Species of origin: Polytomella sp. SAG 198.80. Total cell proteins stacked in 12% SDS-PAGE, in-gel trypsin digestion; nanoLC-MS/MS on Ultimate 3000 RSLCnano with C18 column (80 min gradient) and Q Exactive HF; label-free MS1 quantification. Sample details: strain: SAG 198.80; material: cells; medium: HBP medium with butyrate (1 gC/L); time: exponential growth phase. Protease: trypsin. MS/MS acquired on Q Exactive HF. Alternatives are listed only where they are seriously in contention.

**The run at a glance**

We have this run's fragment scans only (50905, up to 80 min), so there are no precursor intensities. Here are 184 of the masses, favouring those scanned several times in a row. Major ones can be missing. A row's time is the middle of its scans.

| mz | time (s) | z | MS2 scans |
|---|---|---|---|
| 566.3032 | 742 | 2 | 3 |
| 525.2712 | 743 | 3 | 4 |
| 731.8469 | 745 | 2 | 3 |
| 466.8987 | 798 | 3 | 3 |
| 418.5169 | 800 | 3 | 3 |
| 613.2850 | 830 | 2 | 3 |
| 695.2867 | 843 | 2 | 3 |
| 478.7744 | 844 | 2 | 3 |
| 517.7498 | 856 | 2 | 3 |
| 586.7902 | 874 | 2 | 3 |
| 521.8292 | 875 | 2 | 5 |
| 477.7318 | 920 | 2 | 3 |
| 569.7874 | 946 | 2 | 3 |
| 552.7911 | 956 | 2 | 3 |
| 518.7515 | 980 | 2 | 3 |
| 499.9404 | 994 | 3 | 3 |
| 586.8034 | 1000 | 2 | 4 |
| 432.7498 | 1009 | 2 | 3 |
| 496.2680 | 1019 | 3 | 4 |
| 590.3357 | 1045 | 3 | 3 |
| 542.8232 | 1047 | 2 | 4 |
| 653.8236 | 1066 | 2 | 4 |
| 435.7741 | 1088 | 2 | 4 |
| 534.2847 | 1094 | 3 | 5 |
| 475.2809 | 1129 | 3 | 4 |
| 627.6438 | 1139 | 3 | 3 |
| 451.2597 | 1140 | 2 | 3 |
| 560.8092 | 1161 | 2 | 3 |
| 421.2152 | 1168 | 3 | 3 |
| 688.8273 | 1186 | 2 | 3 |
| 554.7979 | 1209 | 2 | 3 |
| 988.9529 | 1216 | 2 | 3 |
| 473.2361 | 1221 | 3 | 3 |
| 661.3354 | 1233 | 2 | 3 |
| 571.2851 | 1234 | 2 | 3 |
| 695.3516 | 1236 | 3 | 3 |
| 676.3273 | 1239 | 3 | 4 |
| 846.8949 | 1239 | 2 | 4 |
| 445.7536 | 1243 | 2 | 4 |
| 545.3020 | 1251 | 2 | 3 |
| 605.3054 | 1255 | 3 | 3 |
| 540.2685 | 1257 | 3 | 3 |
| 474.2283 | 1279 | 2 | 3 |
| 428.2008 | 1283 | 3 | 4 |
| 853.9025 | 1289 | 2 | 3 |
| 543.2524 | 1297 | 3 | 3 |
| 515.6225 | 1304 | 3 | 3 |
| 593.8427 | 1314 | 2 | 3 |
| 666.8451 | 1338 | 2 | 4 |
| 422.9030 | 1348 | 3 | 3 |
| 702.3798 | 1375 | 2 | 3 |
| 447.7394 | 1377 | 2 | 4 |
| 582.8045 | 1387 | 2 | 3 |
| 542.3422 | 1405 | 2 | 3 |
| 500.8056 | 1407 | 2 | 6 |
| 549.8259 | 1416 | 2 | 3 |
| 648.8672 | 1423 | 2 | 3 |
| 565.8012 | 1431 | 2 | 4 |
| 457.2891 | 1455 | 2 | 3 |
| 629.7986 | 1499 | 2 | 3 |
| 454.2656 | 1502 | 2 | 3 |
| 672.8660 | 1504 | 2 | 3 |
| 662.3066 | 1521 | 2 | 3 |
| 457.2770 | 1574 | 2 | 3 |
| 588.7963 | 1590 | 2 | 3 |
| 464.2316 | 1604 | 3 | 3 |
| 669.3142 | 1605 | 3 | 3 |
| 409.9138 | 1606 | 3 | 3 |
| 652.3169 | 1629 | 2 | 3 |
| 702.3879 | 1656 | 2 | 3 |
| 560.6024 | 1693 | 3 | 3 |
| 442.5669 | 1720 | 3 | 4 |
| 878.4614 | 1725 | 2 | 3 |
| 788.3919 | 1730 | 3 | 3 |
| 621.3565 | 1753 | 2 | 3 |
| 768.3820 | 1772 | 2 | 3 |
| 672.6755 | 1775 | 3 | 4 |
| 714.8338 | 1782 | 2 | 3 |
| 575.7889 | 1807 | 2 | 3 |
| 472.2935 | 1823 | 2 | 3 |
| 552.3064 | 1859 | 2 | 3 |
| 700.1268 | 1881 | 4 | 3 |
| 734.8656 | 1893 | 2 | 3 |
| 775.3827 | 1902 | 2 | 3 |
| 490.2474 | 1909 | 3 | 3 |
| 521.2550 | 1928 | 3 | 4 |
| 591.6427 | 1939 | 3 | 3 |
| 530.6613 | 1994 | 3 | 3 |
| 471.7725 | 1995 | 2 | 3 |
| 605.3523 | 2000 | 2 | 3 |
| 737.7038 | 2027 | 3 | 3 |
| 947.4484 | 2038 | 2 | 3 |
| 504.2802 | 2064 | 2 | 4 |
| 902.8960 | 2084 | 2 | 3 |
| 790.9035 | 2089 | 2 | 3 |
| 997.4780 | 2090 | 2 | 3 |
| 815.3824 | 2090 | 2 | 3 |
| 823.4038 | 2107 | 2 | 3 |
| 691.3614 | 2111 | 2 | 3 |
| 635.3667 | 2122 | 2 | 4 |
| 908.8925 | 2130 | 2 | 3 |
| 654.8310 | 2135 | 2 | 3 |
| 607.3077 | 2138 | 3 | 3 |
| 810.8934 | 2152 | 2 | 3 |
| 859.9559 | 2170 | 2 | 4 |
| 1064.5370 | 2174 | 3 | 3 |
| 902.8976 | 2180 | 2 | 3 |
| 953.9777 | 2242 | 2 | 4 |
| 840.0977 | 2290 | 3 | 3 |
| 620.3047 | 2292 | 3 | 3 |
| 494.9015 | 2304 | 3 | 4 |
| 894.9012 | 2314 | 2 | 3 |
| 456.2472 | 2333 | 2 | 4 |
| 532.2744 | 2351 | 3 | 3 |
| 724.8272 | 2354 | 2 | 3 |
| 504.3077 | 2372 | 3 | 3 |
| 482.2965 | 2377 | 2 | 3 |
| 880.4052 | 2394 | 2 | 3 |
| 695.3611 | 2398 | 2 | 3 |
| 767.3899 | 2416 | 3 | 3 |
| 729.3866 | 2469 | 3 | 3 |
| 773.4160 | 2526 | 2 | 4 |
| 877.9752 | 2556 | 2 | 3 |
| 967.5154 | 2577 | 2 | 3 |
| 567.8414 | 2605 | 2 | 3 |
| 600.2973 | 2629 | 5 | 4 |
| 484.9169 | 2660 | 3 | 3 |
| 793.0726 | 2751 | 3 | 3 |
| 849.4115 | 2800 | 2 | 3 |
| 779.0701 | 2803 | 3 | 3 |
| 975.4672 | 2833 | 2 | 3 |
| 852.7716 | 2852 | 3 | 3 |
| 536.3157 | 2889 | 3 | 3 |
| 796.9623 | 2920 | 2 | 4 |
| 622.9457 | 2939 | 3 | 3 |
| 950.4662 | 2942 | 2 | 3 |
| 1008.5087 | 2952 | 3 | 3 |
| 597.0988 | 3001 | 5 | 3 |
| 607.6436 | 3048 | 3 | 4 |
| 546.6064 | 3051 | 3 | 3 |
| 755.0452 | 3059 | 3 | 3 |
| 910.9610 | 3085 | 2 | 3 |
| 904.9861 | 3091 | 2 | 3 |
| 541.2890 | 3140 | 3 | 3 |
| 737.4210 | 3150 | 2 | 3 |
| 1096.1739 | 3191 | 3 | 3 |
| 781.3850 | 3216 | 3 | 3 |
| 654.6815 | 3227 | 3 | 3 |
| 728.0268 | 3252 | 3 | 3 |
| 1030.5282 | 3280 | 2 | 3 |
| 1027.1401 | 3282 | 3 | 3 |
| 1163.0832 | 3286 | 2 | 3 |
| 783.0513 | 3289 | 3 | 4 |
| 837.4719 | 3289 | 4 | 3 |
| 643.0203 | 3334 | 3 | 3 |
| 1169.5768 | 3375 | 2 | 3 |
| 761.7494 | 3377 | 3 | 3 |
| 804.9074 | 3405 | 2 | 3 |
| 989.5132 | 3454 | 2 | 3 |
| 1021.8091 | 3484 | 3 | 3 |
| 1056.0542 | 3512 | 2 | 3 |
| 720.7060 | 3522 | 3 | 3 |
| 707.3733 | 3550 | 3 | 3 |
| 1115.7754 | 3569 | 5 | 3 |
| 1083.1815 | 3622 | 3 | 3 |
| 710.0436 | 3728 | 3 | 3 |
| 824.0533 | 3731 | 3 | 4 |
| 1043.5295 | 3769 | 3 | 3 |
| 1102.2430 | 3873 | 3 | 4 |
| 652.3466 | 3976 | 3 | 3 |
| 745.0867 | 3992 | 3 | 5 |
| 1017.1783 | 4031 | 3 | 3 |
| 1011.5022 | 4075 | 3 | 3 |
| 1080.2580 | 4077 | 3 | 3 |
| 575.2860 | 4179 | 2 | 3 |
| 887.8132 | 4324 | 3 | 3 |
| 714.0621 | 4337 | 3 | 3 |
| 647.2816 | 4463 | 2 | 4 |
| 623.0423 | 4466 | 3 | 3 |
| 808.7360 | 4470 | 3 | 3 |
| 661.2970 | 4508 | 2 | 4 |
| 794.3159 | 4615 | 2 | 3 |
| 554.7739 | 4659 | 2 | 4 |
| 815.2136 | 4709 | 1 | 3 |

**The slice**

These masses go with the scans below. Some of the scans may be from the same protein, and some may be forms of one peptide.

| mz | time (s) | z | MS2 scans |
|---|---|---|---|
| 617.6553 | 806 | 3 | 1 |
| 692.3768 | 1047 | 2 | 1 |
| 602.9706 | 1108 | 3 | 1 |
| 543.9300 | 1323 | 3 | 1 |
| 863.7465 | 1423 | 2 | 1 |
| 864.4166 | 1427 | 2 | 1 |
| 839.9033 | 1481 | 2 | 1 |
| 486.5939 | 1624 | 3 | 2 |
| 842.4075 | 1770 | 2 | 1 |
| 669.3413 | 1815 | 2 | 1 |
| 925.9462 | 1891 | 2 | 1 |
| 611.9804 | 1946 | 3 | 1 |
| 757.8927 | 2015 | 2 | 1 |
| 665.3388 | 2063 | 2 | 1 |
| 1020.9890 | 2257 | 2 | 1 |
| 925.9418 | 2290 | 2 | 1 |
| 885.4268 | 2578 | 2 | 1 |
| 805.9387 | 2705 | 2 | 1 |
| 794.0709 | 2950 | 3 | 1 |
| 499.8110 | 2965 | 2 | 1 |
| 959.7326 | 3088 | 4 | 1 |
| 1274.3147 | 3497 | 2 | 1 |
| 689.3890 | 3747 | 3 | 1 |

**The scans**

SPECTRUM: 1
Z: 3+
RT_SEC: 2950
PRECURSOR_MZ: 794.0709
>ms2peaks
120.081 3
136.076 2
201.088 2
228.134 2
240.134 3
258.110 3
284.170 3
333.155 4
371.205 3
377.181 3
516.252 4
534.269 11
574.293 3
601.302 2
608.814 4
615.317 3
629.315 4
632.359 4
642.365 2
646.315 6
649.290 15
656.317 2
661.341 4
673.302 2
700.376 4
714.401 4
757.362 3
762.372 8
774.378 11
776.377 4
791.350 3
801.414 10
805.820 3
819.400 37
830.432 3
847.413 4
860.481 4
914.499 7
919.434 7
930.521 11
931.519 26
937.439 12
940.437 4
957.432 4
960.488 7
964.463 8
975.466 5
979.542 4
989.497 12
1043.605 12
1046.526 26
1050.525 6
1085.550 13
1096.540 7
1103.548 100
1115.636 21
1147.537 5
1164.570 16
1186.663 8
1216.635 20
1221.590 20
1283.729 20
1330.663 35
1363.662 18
Candidate: AEGFQLQYLNIGGGLGIDYSHK (very high)
Peak annotations: imm(F) (120.081), imm(Y) (136.076), b2 (201.088), int LN (228.134), b3 (258.110), y2 (284.170), int GFQ (333.155), y3 (371.205), y4-H2O (516.252), y4 (534.269), y12 2+ (608.814), b6 (646.315), y5 (649.290), b7-NH3 (757.362), y6 (762.372), b7 (774.378), y7 (819.400), b8-H2O (919.434), b8 (937.439), y9 (989.497), y10 (1046.526), b9 (1050.525), y11-H2O (1085.550), y11 (1103.548), b10-NH3 (1147.537), b10 (1164.570), y12 (1216.635), y13 (1330.663)

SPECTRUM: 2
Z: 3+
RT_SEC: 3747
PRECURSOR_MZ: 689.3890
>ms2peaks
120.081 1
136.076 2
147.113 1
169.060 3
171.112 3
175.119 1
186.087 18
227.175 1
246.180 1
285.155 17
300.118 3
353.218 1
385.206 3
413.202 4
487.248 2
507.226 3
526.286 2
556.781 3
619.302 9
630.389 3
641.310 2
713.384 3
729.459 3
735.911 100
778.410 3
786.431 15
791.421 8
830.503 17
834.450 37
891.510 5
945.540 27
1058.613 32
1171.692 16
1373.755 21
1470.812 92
Candidate: GQVLPTPSDLIDTVRDIVK (very high)
Peak annotations: y1 (147.113), b2-NH3 (169.060), b2 (186.087), int LI (227.175), y2 (246.180), b3 (285.155), int PSD (300.118), int PSDL (413.202), int PSDLI (526.286), y5 (630.389), int PSDLID (641.310), y6 (729.459), y13 2+ (735.911), y14 2+ (786.431), y7 (830.503), y16 2+ (891.510), y8 (945.540), y9 (1058.613), y10 (1171.692), y12 (1373.755), y13 (1470.812)

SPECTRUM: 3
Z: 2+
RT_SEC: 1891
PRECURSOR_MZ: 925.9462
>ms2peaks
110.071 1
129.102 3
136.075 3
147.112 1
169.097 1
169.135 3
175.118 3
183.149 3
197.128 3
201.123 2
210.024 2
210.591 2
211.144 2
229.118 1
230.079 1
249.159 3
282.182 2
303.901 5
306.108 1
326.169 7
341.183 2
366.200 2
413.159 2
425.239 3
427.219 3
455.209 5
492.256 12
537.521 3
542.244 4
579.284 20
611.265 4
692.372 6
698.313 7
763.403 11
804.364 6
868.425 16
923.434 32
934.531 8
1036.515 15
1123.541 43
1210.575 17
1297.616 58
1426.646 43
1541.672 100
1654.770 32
Candidate: VPIDESSSLC[Carbamidomethyl]AISPYGR (very high)
Peak annotations: imm(Y) (136.075), a2 (169.135), y1 (175.118), int PI-CO (183.149), b2 (197.128), int SL (201.123), int PI (211.144), int ID (229.118), int PID (326.169), b4 (425.239), int PIDE (455.209), y4 (492.256), int PIDES (542.244), y5 (579.284), y6 (692.372), y7 (763.403), y8 (923.434), y9 (1036.515), y10 (1123.541), y11 (1210.575), y12 (1297.616), y13 (1426.646), y14 (1541.672), y15 (1654.770)

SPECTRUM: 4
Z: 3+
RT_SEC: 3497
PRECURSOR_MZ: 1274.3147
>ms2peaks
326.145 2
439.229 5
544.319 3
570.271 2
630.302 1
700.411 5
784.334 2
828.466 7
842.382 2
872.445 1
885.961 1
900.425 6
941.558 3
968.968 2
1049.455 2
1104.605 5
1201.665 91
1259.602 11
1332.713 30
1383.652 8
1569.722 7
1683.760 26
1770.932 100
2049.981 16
Candidate: YFNPIGAHPSGEIGENPVGIPNNLMPYIQGVALGQR via the M+1 peak (high)
Peak annotations: int PNN (326.145), int IPNN (439.229), y5 (544.319), int PNNLM (570.271), y7 (700.411), y8 (828.466), b16 2+ (842.382), y16 2+ (885.961), b8 (900.425), y9 (941.558), b19 2+ (968.968), y10 (1104.605), y11 (1201.665), y12 (1332.713), b13 (1383.652), b15 (1569.722), b16 (1683.760), y16 (1770.932), b20 (2049.981)

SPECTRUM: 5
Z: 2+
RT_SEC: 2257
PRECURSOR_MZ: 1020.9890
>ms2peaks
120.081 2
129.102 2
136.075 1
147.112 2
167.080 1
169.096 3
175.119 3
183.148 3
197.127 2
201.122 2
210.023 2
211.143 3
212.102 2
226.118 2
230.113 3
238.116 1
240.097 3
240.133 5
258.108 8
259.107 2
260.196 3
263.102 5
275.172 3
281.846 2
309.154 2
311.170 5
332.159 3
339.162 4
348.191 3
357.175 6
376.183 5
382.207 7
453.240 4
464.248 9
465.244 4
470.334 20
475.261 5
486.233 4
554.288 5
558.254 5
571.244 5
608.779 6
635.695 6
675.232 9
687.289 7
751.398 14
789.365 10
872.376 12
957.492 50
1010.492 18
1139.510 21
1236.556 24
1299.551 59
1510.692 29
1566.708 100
Candidate: FDIVGPIC[Carbamidomethyl]ESGDYLGKDR (high)
Peak annotations: imm(F) (120.081), imm(Y) (136.075), y1 (175.119), int PI-CO (183.148), int PI (211.143), b2 (263.102), a3 (348.191), b3 (376.183), b4 (475.261), y6 (751.398), y9 (1010.492), y11 (1299.551), b14 (1566.708)

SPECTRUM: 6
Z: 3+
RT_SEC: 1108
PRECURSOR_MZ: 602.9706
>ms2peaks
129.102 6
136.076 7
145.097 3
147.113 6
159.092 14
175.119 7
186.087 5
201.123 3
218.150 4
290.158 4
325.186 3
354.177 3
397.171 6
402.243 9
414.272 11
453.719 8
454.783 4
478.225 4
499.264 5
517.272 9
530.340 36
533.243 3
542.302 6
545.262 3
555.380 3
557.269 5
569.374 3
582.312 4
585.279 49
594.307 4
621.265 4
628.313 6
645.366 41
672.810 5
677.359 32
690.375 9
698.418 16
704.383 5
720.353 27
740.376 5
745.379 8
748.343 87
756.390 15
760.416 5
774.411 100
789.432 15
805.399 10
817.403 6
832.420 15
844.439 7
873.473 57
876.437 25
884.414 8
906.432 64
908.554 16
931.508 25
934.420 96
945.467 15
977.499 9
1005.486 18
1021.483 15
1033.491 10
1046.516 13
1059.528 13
Candidate: MRPAEYWVEDGAVRK (very high)
Peak annotations: y1-H2O (129.102), imm(Y) (136.076), y1 (147.113), imm(W) (159.092), y5 (530.340), b5 (585.279), y6 (645.366), a6 (720.353), b6 (748.343), y7 (774.411), y8 (873.473), a7 (906.432), b7 (934.420), b8 (1033.491)

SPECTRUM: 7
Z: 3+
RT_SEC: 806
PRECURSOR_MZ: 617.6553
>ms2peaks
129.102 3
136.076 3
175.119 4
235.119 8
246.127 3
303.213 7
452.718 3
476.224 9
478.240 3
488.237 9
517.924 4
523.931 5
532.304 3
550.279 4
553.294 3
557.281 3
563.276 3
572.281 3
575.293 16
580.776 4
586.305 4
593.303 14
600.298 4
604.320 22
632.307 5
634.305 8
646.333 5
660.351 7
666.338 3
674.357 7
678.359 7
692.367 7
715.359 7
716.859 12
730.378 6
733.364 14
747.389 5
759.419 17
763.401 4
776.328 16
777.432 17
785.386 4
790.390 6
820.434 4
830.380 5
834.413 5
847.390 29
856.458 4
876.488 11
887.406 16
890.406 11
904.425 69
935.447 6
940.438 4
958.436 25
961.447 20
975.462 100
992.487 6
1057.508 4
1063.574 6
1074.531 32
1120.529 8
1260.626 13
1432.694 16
Candidate: not identified

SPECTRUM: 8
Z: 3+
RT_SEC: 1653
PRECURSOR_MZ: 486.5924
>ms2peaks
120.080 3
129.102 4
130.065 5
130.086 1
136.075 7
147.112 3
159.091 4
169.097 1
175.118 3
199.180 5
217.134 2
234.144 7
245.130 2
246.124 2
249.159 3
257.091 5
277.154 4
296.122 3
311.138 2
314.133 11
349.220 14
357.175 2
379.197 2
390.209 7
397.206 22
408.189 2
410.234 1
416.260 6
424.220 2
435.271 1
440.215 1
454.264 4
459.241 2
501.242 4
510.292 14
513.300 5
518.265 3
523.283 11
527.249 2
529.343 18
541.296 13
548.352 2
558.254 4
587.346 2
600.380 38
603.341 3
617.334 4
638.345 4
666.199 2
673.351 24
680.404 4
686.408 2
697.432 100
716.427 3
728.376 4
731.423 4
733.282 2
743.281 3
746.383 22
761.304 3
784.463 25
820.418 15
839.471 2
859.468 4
Candidate: KVPESPFYLYSK (very high)
Peak annotations: imm(F) (120.080), y1-H2O (129.102), y1-NH3 (130.086), imm(Y) (136.075), y1 (147.112), y2 (234.144), int PES-H2O (296.122), int PES (314.133), y3-H2O (379.197), y3 (397.206), int PFY (408.189), int FYL (424.220), int YLY (440.215), b4 (454.264), y7 2+ (459.241), y4 (510.292), a5 (513.300), b5-H2O (523.283), int YLYS (527.249), b5 (541.296), int PESPF (558.254), b6 (638.345), y5 (673.351), y6 (820.418)

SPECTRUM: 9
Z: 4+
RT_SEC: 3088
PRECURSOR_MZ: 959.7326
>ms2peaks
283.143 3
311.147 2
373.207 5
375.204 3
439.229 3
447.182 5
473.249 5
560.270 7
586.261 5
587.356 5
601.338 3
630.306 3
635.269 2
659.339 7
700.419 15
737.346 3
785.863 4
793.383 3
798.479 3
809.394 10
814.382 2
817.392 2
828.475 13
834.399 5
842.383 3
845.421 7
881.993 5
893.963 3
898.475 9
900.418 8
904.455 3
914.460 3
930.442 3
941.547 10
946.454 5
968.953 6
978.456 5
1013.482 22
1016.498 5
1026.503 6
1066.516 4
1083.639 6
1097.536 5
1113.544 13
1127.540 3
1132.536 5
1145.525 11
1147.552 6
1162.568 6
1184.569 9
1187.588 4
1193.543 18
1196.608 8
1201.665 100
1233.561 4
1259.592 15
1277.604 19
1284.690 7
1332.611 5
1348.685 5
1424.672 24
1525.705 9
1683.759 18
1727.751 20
Candidate: YFNPIGAHPSGEIGENPVGIPNNLM[Oxidation]PYIQGVALGQR (high)
Peak annotations: a2 (283.143), int IPNN (439.229), int PNNLM[Oxidation] (586.261), y11 2+ (601.338), y7 (700.419), y8 (828.475), b16 2+ (842.383), y15 2+ (845.421), y16 2+ (893.963), b8 (900.418), y9 (941.547), b19 2+ (968.953), b20-H2O 2+ (1016.498), b10-H2O (1066.516), y11 (1201.665), y12 (1348.685), b16 (1683.759)

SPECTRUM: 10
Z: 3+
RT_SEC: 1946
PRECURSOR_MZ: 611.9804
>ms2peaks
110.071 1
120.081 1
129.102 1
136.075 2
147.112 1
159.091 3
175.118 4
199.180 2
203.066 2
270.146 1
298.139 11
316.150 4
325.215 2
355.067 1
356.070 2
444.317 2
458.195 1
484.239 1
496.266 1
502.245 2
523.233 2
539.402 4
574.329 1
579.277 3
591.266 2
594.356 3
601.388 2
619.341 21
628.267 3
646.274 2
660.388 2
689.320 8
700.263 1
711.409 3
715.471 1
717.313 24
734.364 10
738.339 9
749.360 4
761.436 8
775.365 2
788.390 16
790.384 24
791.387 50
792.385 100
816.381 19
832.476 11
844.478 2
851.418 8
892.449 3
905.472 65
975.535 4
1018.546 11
Candidate: REGDSTAVWATTDLALK (very high)
Peak annotations: y1-H2O (129.102), y1 (147.112), imm(W) (159.091), y4 (444.317), b4 (458.195), b6-H2O (628.267), b6 (646.274), y6 (660.388), a7 (689.320), b7 (717.313), y7 (761.436), a8 (788.390), b8 (816.381), y8 (832.476), y9 (1018.546)

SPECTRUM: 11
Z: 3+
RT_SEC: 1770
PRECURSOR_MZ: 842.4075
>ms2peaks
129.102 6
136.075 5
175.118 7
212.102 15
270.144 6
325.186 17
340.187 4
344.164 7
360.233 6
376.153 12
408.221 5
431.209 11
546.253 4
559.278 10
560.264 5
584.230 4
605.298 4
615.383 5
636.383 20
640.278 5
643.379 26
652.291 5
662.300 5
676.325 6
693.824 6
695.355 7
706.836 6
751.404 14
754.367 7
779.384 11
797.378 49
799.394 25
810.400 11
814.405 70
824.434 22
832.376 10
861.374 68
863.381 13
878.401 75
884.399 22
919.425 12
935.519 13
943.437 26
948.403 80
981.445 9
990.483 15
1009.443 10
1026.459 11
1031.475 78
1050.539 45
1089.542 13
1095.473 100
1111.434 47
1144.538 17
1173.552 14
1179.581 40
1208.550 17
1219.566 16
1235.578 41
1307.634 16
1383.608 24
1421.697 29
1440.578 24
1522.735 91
Candidate: SSIEESQ[Deamidated]QITNQEDALDYIGKR (very low); alternatively SSIEESQQ[Deamidated]ITNQEDALDYIGKR (very low); alternatively SSIEESQQITNQEDALDYIGKR via the M+1 peak (very low)
The 1 Da shift has two readings: isotope or deamidation.
Peak annotations (first sequence): imm(Y) (136.075), y1 (175.118), b3-H2O (270.144), y3 (360.233), y5 (636.383), y6 (751.404), y8 (935.519), y17 2+ (990.483), y9 (1050.539), y10 (1179.581), y21 2+ (1219.566), y11 (1307.634), y12 (1421.697), y13 (1522.735)

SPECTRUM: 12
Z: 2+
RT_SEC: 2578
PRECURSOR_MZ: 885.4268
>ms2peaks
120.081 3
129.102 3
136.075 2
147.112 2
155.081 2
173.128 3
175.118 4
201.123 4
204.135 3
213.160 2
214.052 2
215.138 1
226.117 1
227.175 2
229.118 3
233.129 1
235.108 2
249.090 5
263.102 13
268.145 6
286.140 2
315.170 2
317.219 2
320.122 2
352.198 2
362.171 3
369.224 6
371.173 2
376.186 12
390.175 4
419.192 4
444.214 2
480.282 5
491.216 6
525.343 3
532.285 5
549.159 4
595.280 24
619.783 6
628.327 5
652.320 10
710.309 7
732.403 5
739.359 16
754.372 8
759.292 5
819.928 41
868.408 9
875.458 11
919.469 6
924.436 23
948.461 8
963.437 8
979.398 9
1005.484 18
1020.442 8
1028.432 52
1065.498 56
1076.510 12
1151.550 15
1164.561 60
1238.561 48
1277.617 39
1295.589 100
Against scan 5, this peptide measures about 271.12 Da lighter. Shared peaks include that scan's b2 and b3. Moved by the same mass: scan 5's y6 to 480.282 (y4 here), y9 to 739.359 (y7 here), y11 to 1028.432 (y9 here).
Candidate: FDIVGPIC[Carbamidomethyl]ESGDYLGK (very high)
Peak annotations: imm(F) (120.081), y1-H2O (129.102), imm(Y) (136.075), y1 (147.112), int GP (155.081), int DI-CO (201.123), y2 (204.135), int IV (213.160), int DI (229.118), a2 (235.108), b2 (263.102), y3 (317.219), int PIC[Carbamidomethyl] (371.173), b3 (376.186), y4 (480.282), b5 (532.285), y11 2+ (619.783), y6 (652.320), y7 (739.359), y14 2+ (754.372), y8 (868.408), y9 (1028.432), y11 (1238.561), y12 (1295.589)

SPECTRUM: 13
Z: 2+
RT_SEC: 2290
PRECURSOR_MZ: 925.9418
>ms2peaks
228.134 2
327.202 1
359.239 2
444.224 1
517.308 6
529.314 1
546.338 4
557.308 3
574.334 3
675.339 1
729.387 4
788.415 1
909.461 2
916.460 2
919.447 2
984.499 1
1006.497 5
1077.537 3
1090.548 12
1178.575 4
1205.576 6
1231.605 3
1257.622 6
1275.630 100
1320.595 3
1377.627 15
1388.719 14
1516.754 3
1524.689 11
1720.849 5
Candidate: LNVFGDDYPTPDGTAIR (high)
Peak annotations: b2 (228.134), b3 (327.202), y3 (359.239), y5 (517.308), y7 (729.387), y10 (1090.548), y11 (1205.576), y12 (1320.595), y13 (1377.627), y14 (1524.689)

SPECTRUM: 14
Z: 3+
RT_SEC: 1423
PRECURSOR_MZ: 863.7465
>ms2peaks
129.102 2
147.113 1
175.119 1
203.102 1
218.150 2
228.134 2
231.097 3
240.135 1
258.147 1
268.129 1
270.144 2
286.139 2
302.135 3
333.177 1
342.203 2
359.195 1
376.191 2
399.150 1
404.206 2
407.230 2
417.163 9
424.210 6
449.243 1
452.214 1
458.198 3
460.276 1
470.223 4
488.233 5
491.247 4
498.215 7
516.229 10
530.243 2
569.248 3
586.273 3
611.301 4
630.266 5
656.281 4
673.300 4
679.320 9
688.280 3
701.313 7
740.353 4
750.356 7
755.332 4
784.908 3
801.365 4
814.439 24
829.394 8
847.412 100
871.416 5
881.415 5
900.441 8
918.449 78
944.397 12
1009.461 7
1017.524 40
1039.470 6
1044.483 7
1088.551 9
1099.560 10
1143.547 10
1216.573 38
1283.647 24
Candidate: TEADVIGDVSGAGTNNAVAPATSSADAK (very high)
Peak annotations: y1-H2O (129.102), y1 (147.113), a2 (203.102), y2 (218.150), b2 (231.097), int APA (240.135), int PAT (270.144), int ADV (286.139), b3 (302.135), y3 (333.177), b4-H2O (399.150), y4 (404.206), b4 (417.163), y9 2+ (424.210), a5 (488.233), y5 (491.247), b5-H2O (498.215), b5 (516.229), b6-H2O (611.301), y7 (679.320), y8 (750.356), b8 (801.365), y9-H2O (829.394), y9 (847.412), b9 (900.441), y10 (918.449), y11 (1017.524), b11 (1044.483), y12 (1088.551)

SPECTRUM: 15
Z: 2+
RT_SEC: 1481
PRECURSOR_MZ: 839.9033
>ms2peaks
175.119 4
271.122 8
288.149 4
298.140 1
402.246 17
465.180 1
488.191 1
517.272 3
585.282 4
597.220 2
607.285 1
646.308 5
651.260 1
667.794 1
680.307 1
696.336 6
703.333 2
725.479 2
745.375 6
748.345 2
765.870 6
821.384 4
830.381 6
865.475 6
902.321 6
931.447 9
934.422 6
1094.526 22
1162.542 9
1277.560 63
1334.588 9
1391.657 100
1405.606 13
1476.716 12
Relative to scan 6, the neutral mass is about 128.10 Da lighter. Shared peaks include that scan's b5, b6 and b7. Moved by the same mass: scan 6's y5 to 402.246 (y4 here), y6 to 517.272 (y5 here), y7 to 646.308 (y6 here).
Candidate: MRPAEYWVEDGAVR (very high)
Peak annotations: y1 (175.119), b2-NH3 (271.122), b2 (288.149), int PAE (298.140), y4 (402.246), y5 (517.272), b5 (585.282), y6 (646.308), b11 2+ (667.794), y12 2+ (696.336), b6 (748.345), y13-NH3 2+ (765.870), b7 (934.422), y9 (1094.526), b9 (1162.542), b10 (1277.560), b11 (1334.588), y12 (1391.657)

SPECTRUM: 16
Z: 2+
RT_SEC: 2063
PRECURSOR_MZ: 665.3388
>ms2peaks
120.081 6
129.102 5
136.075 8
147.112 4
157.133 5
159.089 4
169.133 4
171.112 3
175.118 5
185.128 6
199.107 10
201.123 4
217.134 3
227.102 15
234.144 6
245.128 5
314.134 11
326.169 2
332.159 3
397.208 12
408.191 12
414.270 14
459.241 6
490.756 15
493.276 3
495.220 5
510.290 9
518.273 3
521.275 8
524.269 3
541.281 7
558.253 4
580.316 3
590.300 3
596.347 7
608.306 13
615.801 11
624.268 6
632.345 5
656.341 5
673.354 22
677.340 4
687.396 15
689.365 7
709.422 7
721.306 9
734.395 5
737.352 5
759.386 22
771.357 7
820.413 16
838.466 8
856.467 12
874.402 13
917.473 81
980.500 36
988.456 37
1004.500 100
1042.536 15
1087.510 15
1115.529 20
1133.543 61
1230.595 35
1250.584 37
Compared with scan 8, the neutral mass is about 128.09 Da lighter. Shared peaks include scan 8's y1, y2, y3, y4, y5, y6 and y7 2+. Shifted by that mass: scan 8's b4 to 326.169 (b3 here).
Candidate: VPESPFYLYSK (very high)
Peak annotations: imm(F) (120.081), y1-H2O (129.102), imm(Y) (136.075), y1 (147.112), a2 (169.133), int PE-CO (199.107), int PF-CO (217.134), int PE (227.102), y2 (234.144), int PF (245.128), int PES (314.134), b3 (326.169), int SPF (332.159), y3 (397.208), int PFY (408.191), y7 2+ (459.241), int SPFY (495.220), y4 (510.290), int PFYL (521.275), int PESPF (558.253), y10 2+ (615.801), y5 (673.354), y6 (820.413), y7 (917.473), y8 (1004.500), y9-H2O (1115.529), y9 (1133.543), y10 (1230.595)

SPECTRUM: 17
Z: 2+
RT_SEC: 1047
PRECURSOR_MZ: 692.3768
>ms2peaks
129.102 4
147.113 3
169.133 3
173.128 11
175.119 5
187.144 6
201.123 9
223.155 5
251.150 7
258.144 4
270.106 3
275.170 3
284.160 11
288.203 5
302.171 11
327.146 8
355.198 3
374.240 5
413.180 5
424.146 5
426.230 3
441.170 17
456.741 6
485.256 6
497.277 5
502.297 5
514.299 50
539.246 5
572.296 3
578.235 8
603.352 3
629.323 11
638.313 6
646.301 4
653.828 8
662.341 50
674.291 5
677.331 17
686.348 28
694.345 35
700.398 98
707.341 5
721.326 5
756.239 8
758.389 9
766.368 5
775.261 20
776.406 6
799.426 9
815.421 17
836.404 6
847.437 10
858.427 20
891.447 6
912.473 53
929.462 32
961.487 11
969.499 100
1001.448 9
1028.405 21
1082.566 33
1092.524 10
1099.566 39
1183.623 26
Candidate: TVTLGPDPTGAVQK (very high)
Peak annotations: y1-H2O (129.102), y1 (147.113), a2 (173.128), b2 (201.123), y2-NH3 (258.144), int GPD (270.106), y2 (275.170), b3-H2O (284.160), b3 (302.171), y3 (374.240), y9 2+ (456.741), y10 2+ (485.256), y5 (502.297), int PDPTGA (539.246), y6 (603.352), y7 (700.398), y8 (815.421), y9 (912.473), y10 (969.499), y12 (1183.623)

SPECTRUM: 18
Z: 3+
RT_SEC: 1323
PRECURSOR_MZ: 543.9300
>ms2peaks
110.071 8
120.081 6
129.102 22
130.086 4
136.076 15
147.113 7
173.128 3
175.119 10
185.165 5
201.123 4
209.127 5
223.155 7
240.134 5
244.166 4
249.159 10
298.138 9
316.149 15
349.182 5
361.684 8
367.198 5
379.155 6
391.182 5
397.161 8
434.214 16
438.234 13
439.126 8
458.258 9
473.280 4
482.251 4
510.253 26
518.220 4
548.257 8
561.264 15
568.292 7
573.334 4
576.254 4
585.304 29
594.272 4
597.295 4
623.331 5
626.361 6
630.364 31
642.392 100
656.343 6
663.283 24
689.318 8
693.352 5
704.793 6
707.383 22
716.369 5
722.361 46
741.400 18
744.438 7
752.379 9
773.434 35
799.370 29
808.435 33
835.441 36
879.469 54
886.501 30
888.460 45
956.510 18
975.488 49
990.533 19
Candidate: EKYDC[Carbamidomethyl]VIHFAGYK (very high)
Peak annotations: imm(H) (110.071), imm(F) (120.081), y1-H2O (129.102), y1-NH3 (130.086), imm(Y) (136.076), y1 (147.113), b2-H2O (240.134), y6 2+ (361.684), y3 (367.198), y4 (438.234), b4-H2O (518.220), y5 (585.304), y6 (722.361), y7 (835.441)
Looks chimeric with: LSDMPVAISR (2+, m/z 544.79): y1 (175.119), b2 (201.123), b3 (316.149), y6 (642.392), y7 (773.434), y8 (888.460), y9 (975.488)

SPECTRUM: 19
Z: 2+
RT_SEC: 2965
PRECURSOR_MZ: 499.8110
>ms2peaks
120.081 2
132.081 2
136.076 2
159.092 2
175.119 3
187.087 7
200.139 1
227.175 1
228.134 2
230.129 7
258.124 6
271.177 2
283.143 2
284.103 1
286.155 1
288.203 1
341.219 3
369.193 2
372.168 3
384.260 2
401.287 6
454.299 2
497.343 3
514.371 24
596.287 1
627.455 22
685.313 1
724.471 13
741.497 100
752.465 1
Candidate: AWNILLLR (very high)
Peak annotations: imm(W) (159.092), y1 (175.119), int NI-CO (200.139), int IL (227.175), int NI (228.134), a2 (230.129), b2 (258.124), y2-NH3 (271.177), y2 (288.203), int NIL (341.219), b3 (372.168), y3-NH3 (384.260), y3 (401.287), y4-NH3 (497.343), y4 (514.371), y5 (627.455), y6-NH3 (724.471), y6 (741.497)

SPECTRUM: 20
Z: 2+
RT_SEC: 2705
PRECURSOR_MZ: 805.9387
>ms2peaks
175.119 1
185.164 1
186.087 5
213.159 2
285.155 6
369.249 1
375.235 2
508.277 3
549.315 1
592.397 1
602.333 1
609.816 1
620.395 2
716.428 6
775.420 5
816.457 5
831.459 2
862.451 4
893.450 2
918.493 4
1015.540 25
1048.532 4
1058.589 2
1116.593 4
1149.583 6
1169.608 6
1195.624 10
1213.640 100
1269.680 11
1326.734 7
Relative to scan 2, the neutral mass is about 455.28 Da lighter. The peaks in common include scan 2's b2 and b3. Shifted by that mass, divided by the ion's charge: scan 2's y12 to 918.493 (y8 here), y13 to 1015.540 (y9 here), y13 2+ to 508.277 (y9 2+ here).
Candidate: GQVLPTPSDLIDTVR (very high)
Peak annotations: y1 (175.119), int VL-CO (185.164), b2 (186.087), int VL (213.159), b3 (285.155), y3 (375.235), y9 2+ (508.277), y6 (716.428), y7 (831.459), y8 (918.493), y9 (1015.540), y10 (1116.593), y11-H2O (1195.624), y11 (1213.640), y12 (1326.734)

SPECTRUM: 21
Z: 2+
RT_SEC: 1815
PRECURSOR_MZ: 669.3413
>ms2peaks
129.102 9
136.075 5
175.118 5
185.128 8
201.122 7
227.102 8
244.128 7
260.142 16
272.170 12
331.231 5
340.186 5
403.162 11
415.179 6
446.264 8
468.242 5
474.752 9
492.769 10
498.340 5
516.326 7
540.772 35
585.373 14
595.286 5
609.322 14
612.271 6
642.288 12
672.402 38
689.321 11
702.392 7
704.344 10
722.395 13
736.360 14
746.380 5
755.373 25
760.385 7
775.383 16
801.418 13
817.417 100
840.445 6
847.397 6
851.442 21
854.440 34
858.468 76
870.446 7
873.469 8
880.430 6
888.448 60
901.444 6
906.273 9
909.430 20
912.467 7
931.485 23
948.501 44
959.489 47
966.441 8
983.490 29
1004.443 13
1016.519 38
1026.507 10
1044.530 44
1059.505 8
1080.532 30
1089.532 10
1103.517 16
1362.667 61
Candidate: unidentified

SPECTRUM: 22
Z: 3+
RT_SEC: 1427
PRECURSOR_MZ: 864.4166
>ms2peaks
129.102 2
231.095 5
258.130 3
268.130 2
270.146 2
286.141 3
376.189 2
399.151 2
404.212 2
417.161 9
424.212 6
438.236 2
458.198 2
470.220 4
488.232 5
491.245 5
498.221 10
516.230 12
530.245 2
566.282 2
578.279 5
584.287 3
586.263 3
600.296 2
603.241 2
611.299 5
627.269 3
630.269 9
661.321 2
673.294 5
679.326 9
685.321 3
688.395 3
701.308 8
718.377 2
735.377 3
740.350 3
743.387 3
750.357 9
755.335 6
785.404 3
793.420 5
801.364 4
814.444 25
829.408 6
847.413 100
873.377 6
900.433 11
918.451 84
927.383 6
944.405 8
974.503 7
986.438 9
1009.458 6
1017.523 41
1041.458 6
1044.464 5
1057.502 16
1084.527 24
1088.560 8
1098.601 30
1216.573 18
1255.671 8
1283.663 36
Candidate: TEADVIGDVSGAGTNNAVAPATSSADAK via the M+2 peak (high)
Peak annotations: y1-H2O (129.102), b2 (231.095), int PAT (270.146), int ADV (286.141), b4-H2O (399.151), y4 (404.212), b4 (417.161), y9 2+ (424.212), a5 (488.232), y5 (491.245), b5-H2O (498.221), b5 (516.230), y6 (578.279), b6-H2O (611.299), y7-H2O (661.321), y7 (679.326), y8 (750.357), b8 (801.364), y9-H2O (829.408), y9 (847.413), b9 (900.433), y10 (918.451), y11 (1017.523), y12 (1088.560)

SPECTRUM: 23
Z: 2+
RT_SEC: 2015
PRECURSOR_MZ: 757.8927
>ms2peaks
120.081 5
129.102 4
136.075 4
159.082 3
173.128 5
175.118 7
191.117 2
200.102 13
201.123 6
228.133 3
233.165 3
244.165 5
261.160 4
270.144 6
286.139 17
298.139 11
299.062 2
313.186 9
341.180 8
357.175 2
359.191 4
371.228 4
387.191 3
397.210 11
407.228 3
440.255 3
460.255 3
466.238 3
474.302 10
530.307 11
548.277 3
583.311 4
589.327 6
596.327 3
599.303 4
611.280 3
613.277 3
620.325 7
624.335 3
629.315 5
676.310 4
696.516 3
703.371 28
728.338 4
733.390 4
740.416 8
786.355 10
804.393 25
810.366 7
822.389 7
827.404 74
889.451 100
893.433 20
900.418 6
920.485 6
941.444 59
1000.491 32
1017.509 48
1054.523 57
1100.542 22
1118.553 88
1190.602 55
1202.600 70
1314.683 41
Candidate: AQIFLNPTYYQR via the M+1 peak (very high)
Peak annotations: imm(F) (120.081), imm(Y) (136.075), y1 (175.118), b2 (200.102), b3 (313.186), b4 (460.255), y3 (466.238), y6-NH3 (810.366), y6 (827.404), y7 (941.444), y8 (1054.523), y10 (1314.683)

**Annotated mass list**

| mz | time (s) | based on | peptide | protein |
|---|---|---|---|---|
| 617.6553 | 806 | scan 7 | unassigned | - |
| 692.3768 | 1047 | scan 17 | TVTLGPDPTGAVQK | DNA-directed RNA polymerase subunit beta (A0A7S0YCC4) |
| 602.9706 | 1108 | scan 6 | MRPAEYWVEDGAVRK | diaminopimelate decarboxylase (A0A7S0UMD3) |
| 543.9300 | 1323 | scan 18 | EKYDC[Carbamidomethyl]VIHFAGYK | UDP-glucose 4-epimerase (A0A7S0YIF0) |
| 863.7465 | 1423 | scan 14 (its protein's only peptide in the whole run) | TEADVIGDVSGAGTNNAVAPATSSADAK | 26S proteasome regulatory subunit RPN2 C-terminal domain-containing protein (A0A7S0Y936) (rests on one peptide) |
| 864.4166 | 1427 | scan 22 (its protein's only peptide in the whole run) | TEADVIGDVSGAGTNNAVAPATSSADAK via the M+2 peak | 26S proteasome regulatory subunit RPN2 C-terminal domain-containing protein (A0A7S0Y936) (rests on one peptide) |
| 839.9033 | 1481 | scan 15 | MRPAEYWVEDGAVR | diaminopimelate decarboxylase (A0A7S0UMD3) |
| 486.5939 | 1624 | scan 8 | KVPESPFYLYSK | diaminopimelate decarboxylase (A0A7S0UMD3) |
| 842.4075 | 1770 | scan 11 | SSIEESQ[Deamidated]QITNQEDALDYIGKR (uncertain) | DNA-directed RNA polymerase subunit beta (A0A7S0YCC4) |
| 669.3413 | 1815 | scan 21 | unassigned | - |
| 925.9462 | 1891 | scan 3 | VPIDESSSLC[Carbamidomethyl]AISPYGR | UDP-glucose 4-epimerase (A0A7S0YIF0) |
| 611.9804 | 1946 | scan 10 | REGDSTAVWATTDLALK | UDP-glucose 4-epimerase (A0A7S0YIF0) |
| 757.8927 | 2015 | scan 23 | AQIFLNPTYYQR via the M+1 peak | DNA-directed RNA polymerase subunit beta (A0A7S0YCC4) |
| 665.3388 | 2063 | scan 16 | VPESPFYLYSK | diaminopimelate decarboxylase (A0A7S0UMD3) |
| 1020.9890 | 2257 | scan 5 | FDIVGPIC[Carbamidomethyl]ESGDYLGKDR | diaminopimelate decarboxylase (A0A7S0UMD3) |
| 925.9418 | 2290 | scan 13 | LNVFGDDYPTPDGTAIR | UDP-glucose 4-epimerase (A0A7S0YIF0) |
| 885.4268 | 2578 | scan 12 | FDIVGPIC[Carbamidomethyl]ESGDYLGK | diaminopimelate decarboxylase (A0A7S0UMD3) |
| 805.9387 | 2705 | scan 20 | GQVLPTPSDLIDTVR | diaminopimelate decarboxylase (A0A7S0UMD3) |
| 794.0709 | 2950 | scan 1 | AEGFQLQYLNIGGGLGIDYSHK | diaminopimelate decarboxylase (A0A7S0UMD3) |
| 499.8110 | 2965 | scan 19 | AWNILLLR | UDP-glucose 4-epimerase (A0A7S0YIF0) |
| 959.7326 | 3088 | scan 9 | YFNPIGAHPSGEIGENPVGIPNNLM[Oxidation]PYIQGVALGQR | UDP-glucose 4-epimerase (A0A7S0YIF0) |
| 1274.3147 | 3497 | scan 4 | YFNPIGAHPSGEIGENPVGIPNNLMPYIQGVALGQR via the M+1 peak | UDP-glucose 4-epimerase (A0A7S0YIF0) |
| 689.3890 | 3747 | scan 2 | GQVLPTPSDLIDTVRDIVK | diaminopimelate decarboxylase (A0A7S0UMD3) |

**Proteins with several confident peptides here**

- Scans 1, 2, 5, 6, 8, 12, 15, 16 and 20: 9 peptides of diaminopimelate decarboxylase (PPAR00522_LOCUS563, A0A7S0UMD3, Polytomella parva). These scans cover residues 75-86, 277-317, 388-405 and 436-450 of its 469 residues.
- Scans 3, 4, 9, 10, 13, 18 and 19: 6 peptides of UDP-glucose 4-epimerase (PPAR00522_LOCUS15270, A0A7S0YIF0, Polytomella parva). These scans cover residues 81-93, 143-159, 177-220, 223-239 and 306-322 of its 359 residues.
- Scans 11, 17 and 23: 3 peptides of DNA-directed RNA polymerase subunit beta (PPAR00522_LOCUS4859, A0A7S0YCC4, Polytomella parva). These scans cover residues 313-334, 947-960 and 1112-1123 of its 1246 residues.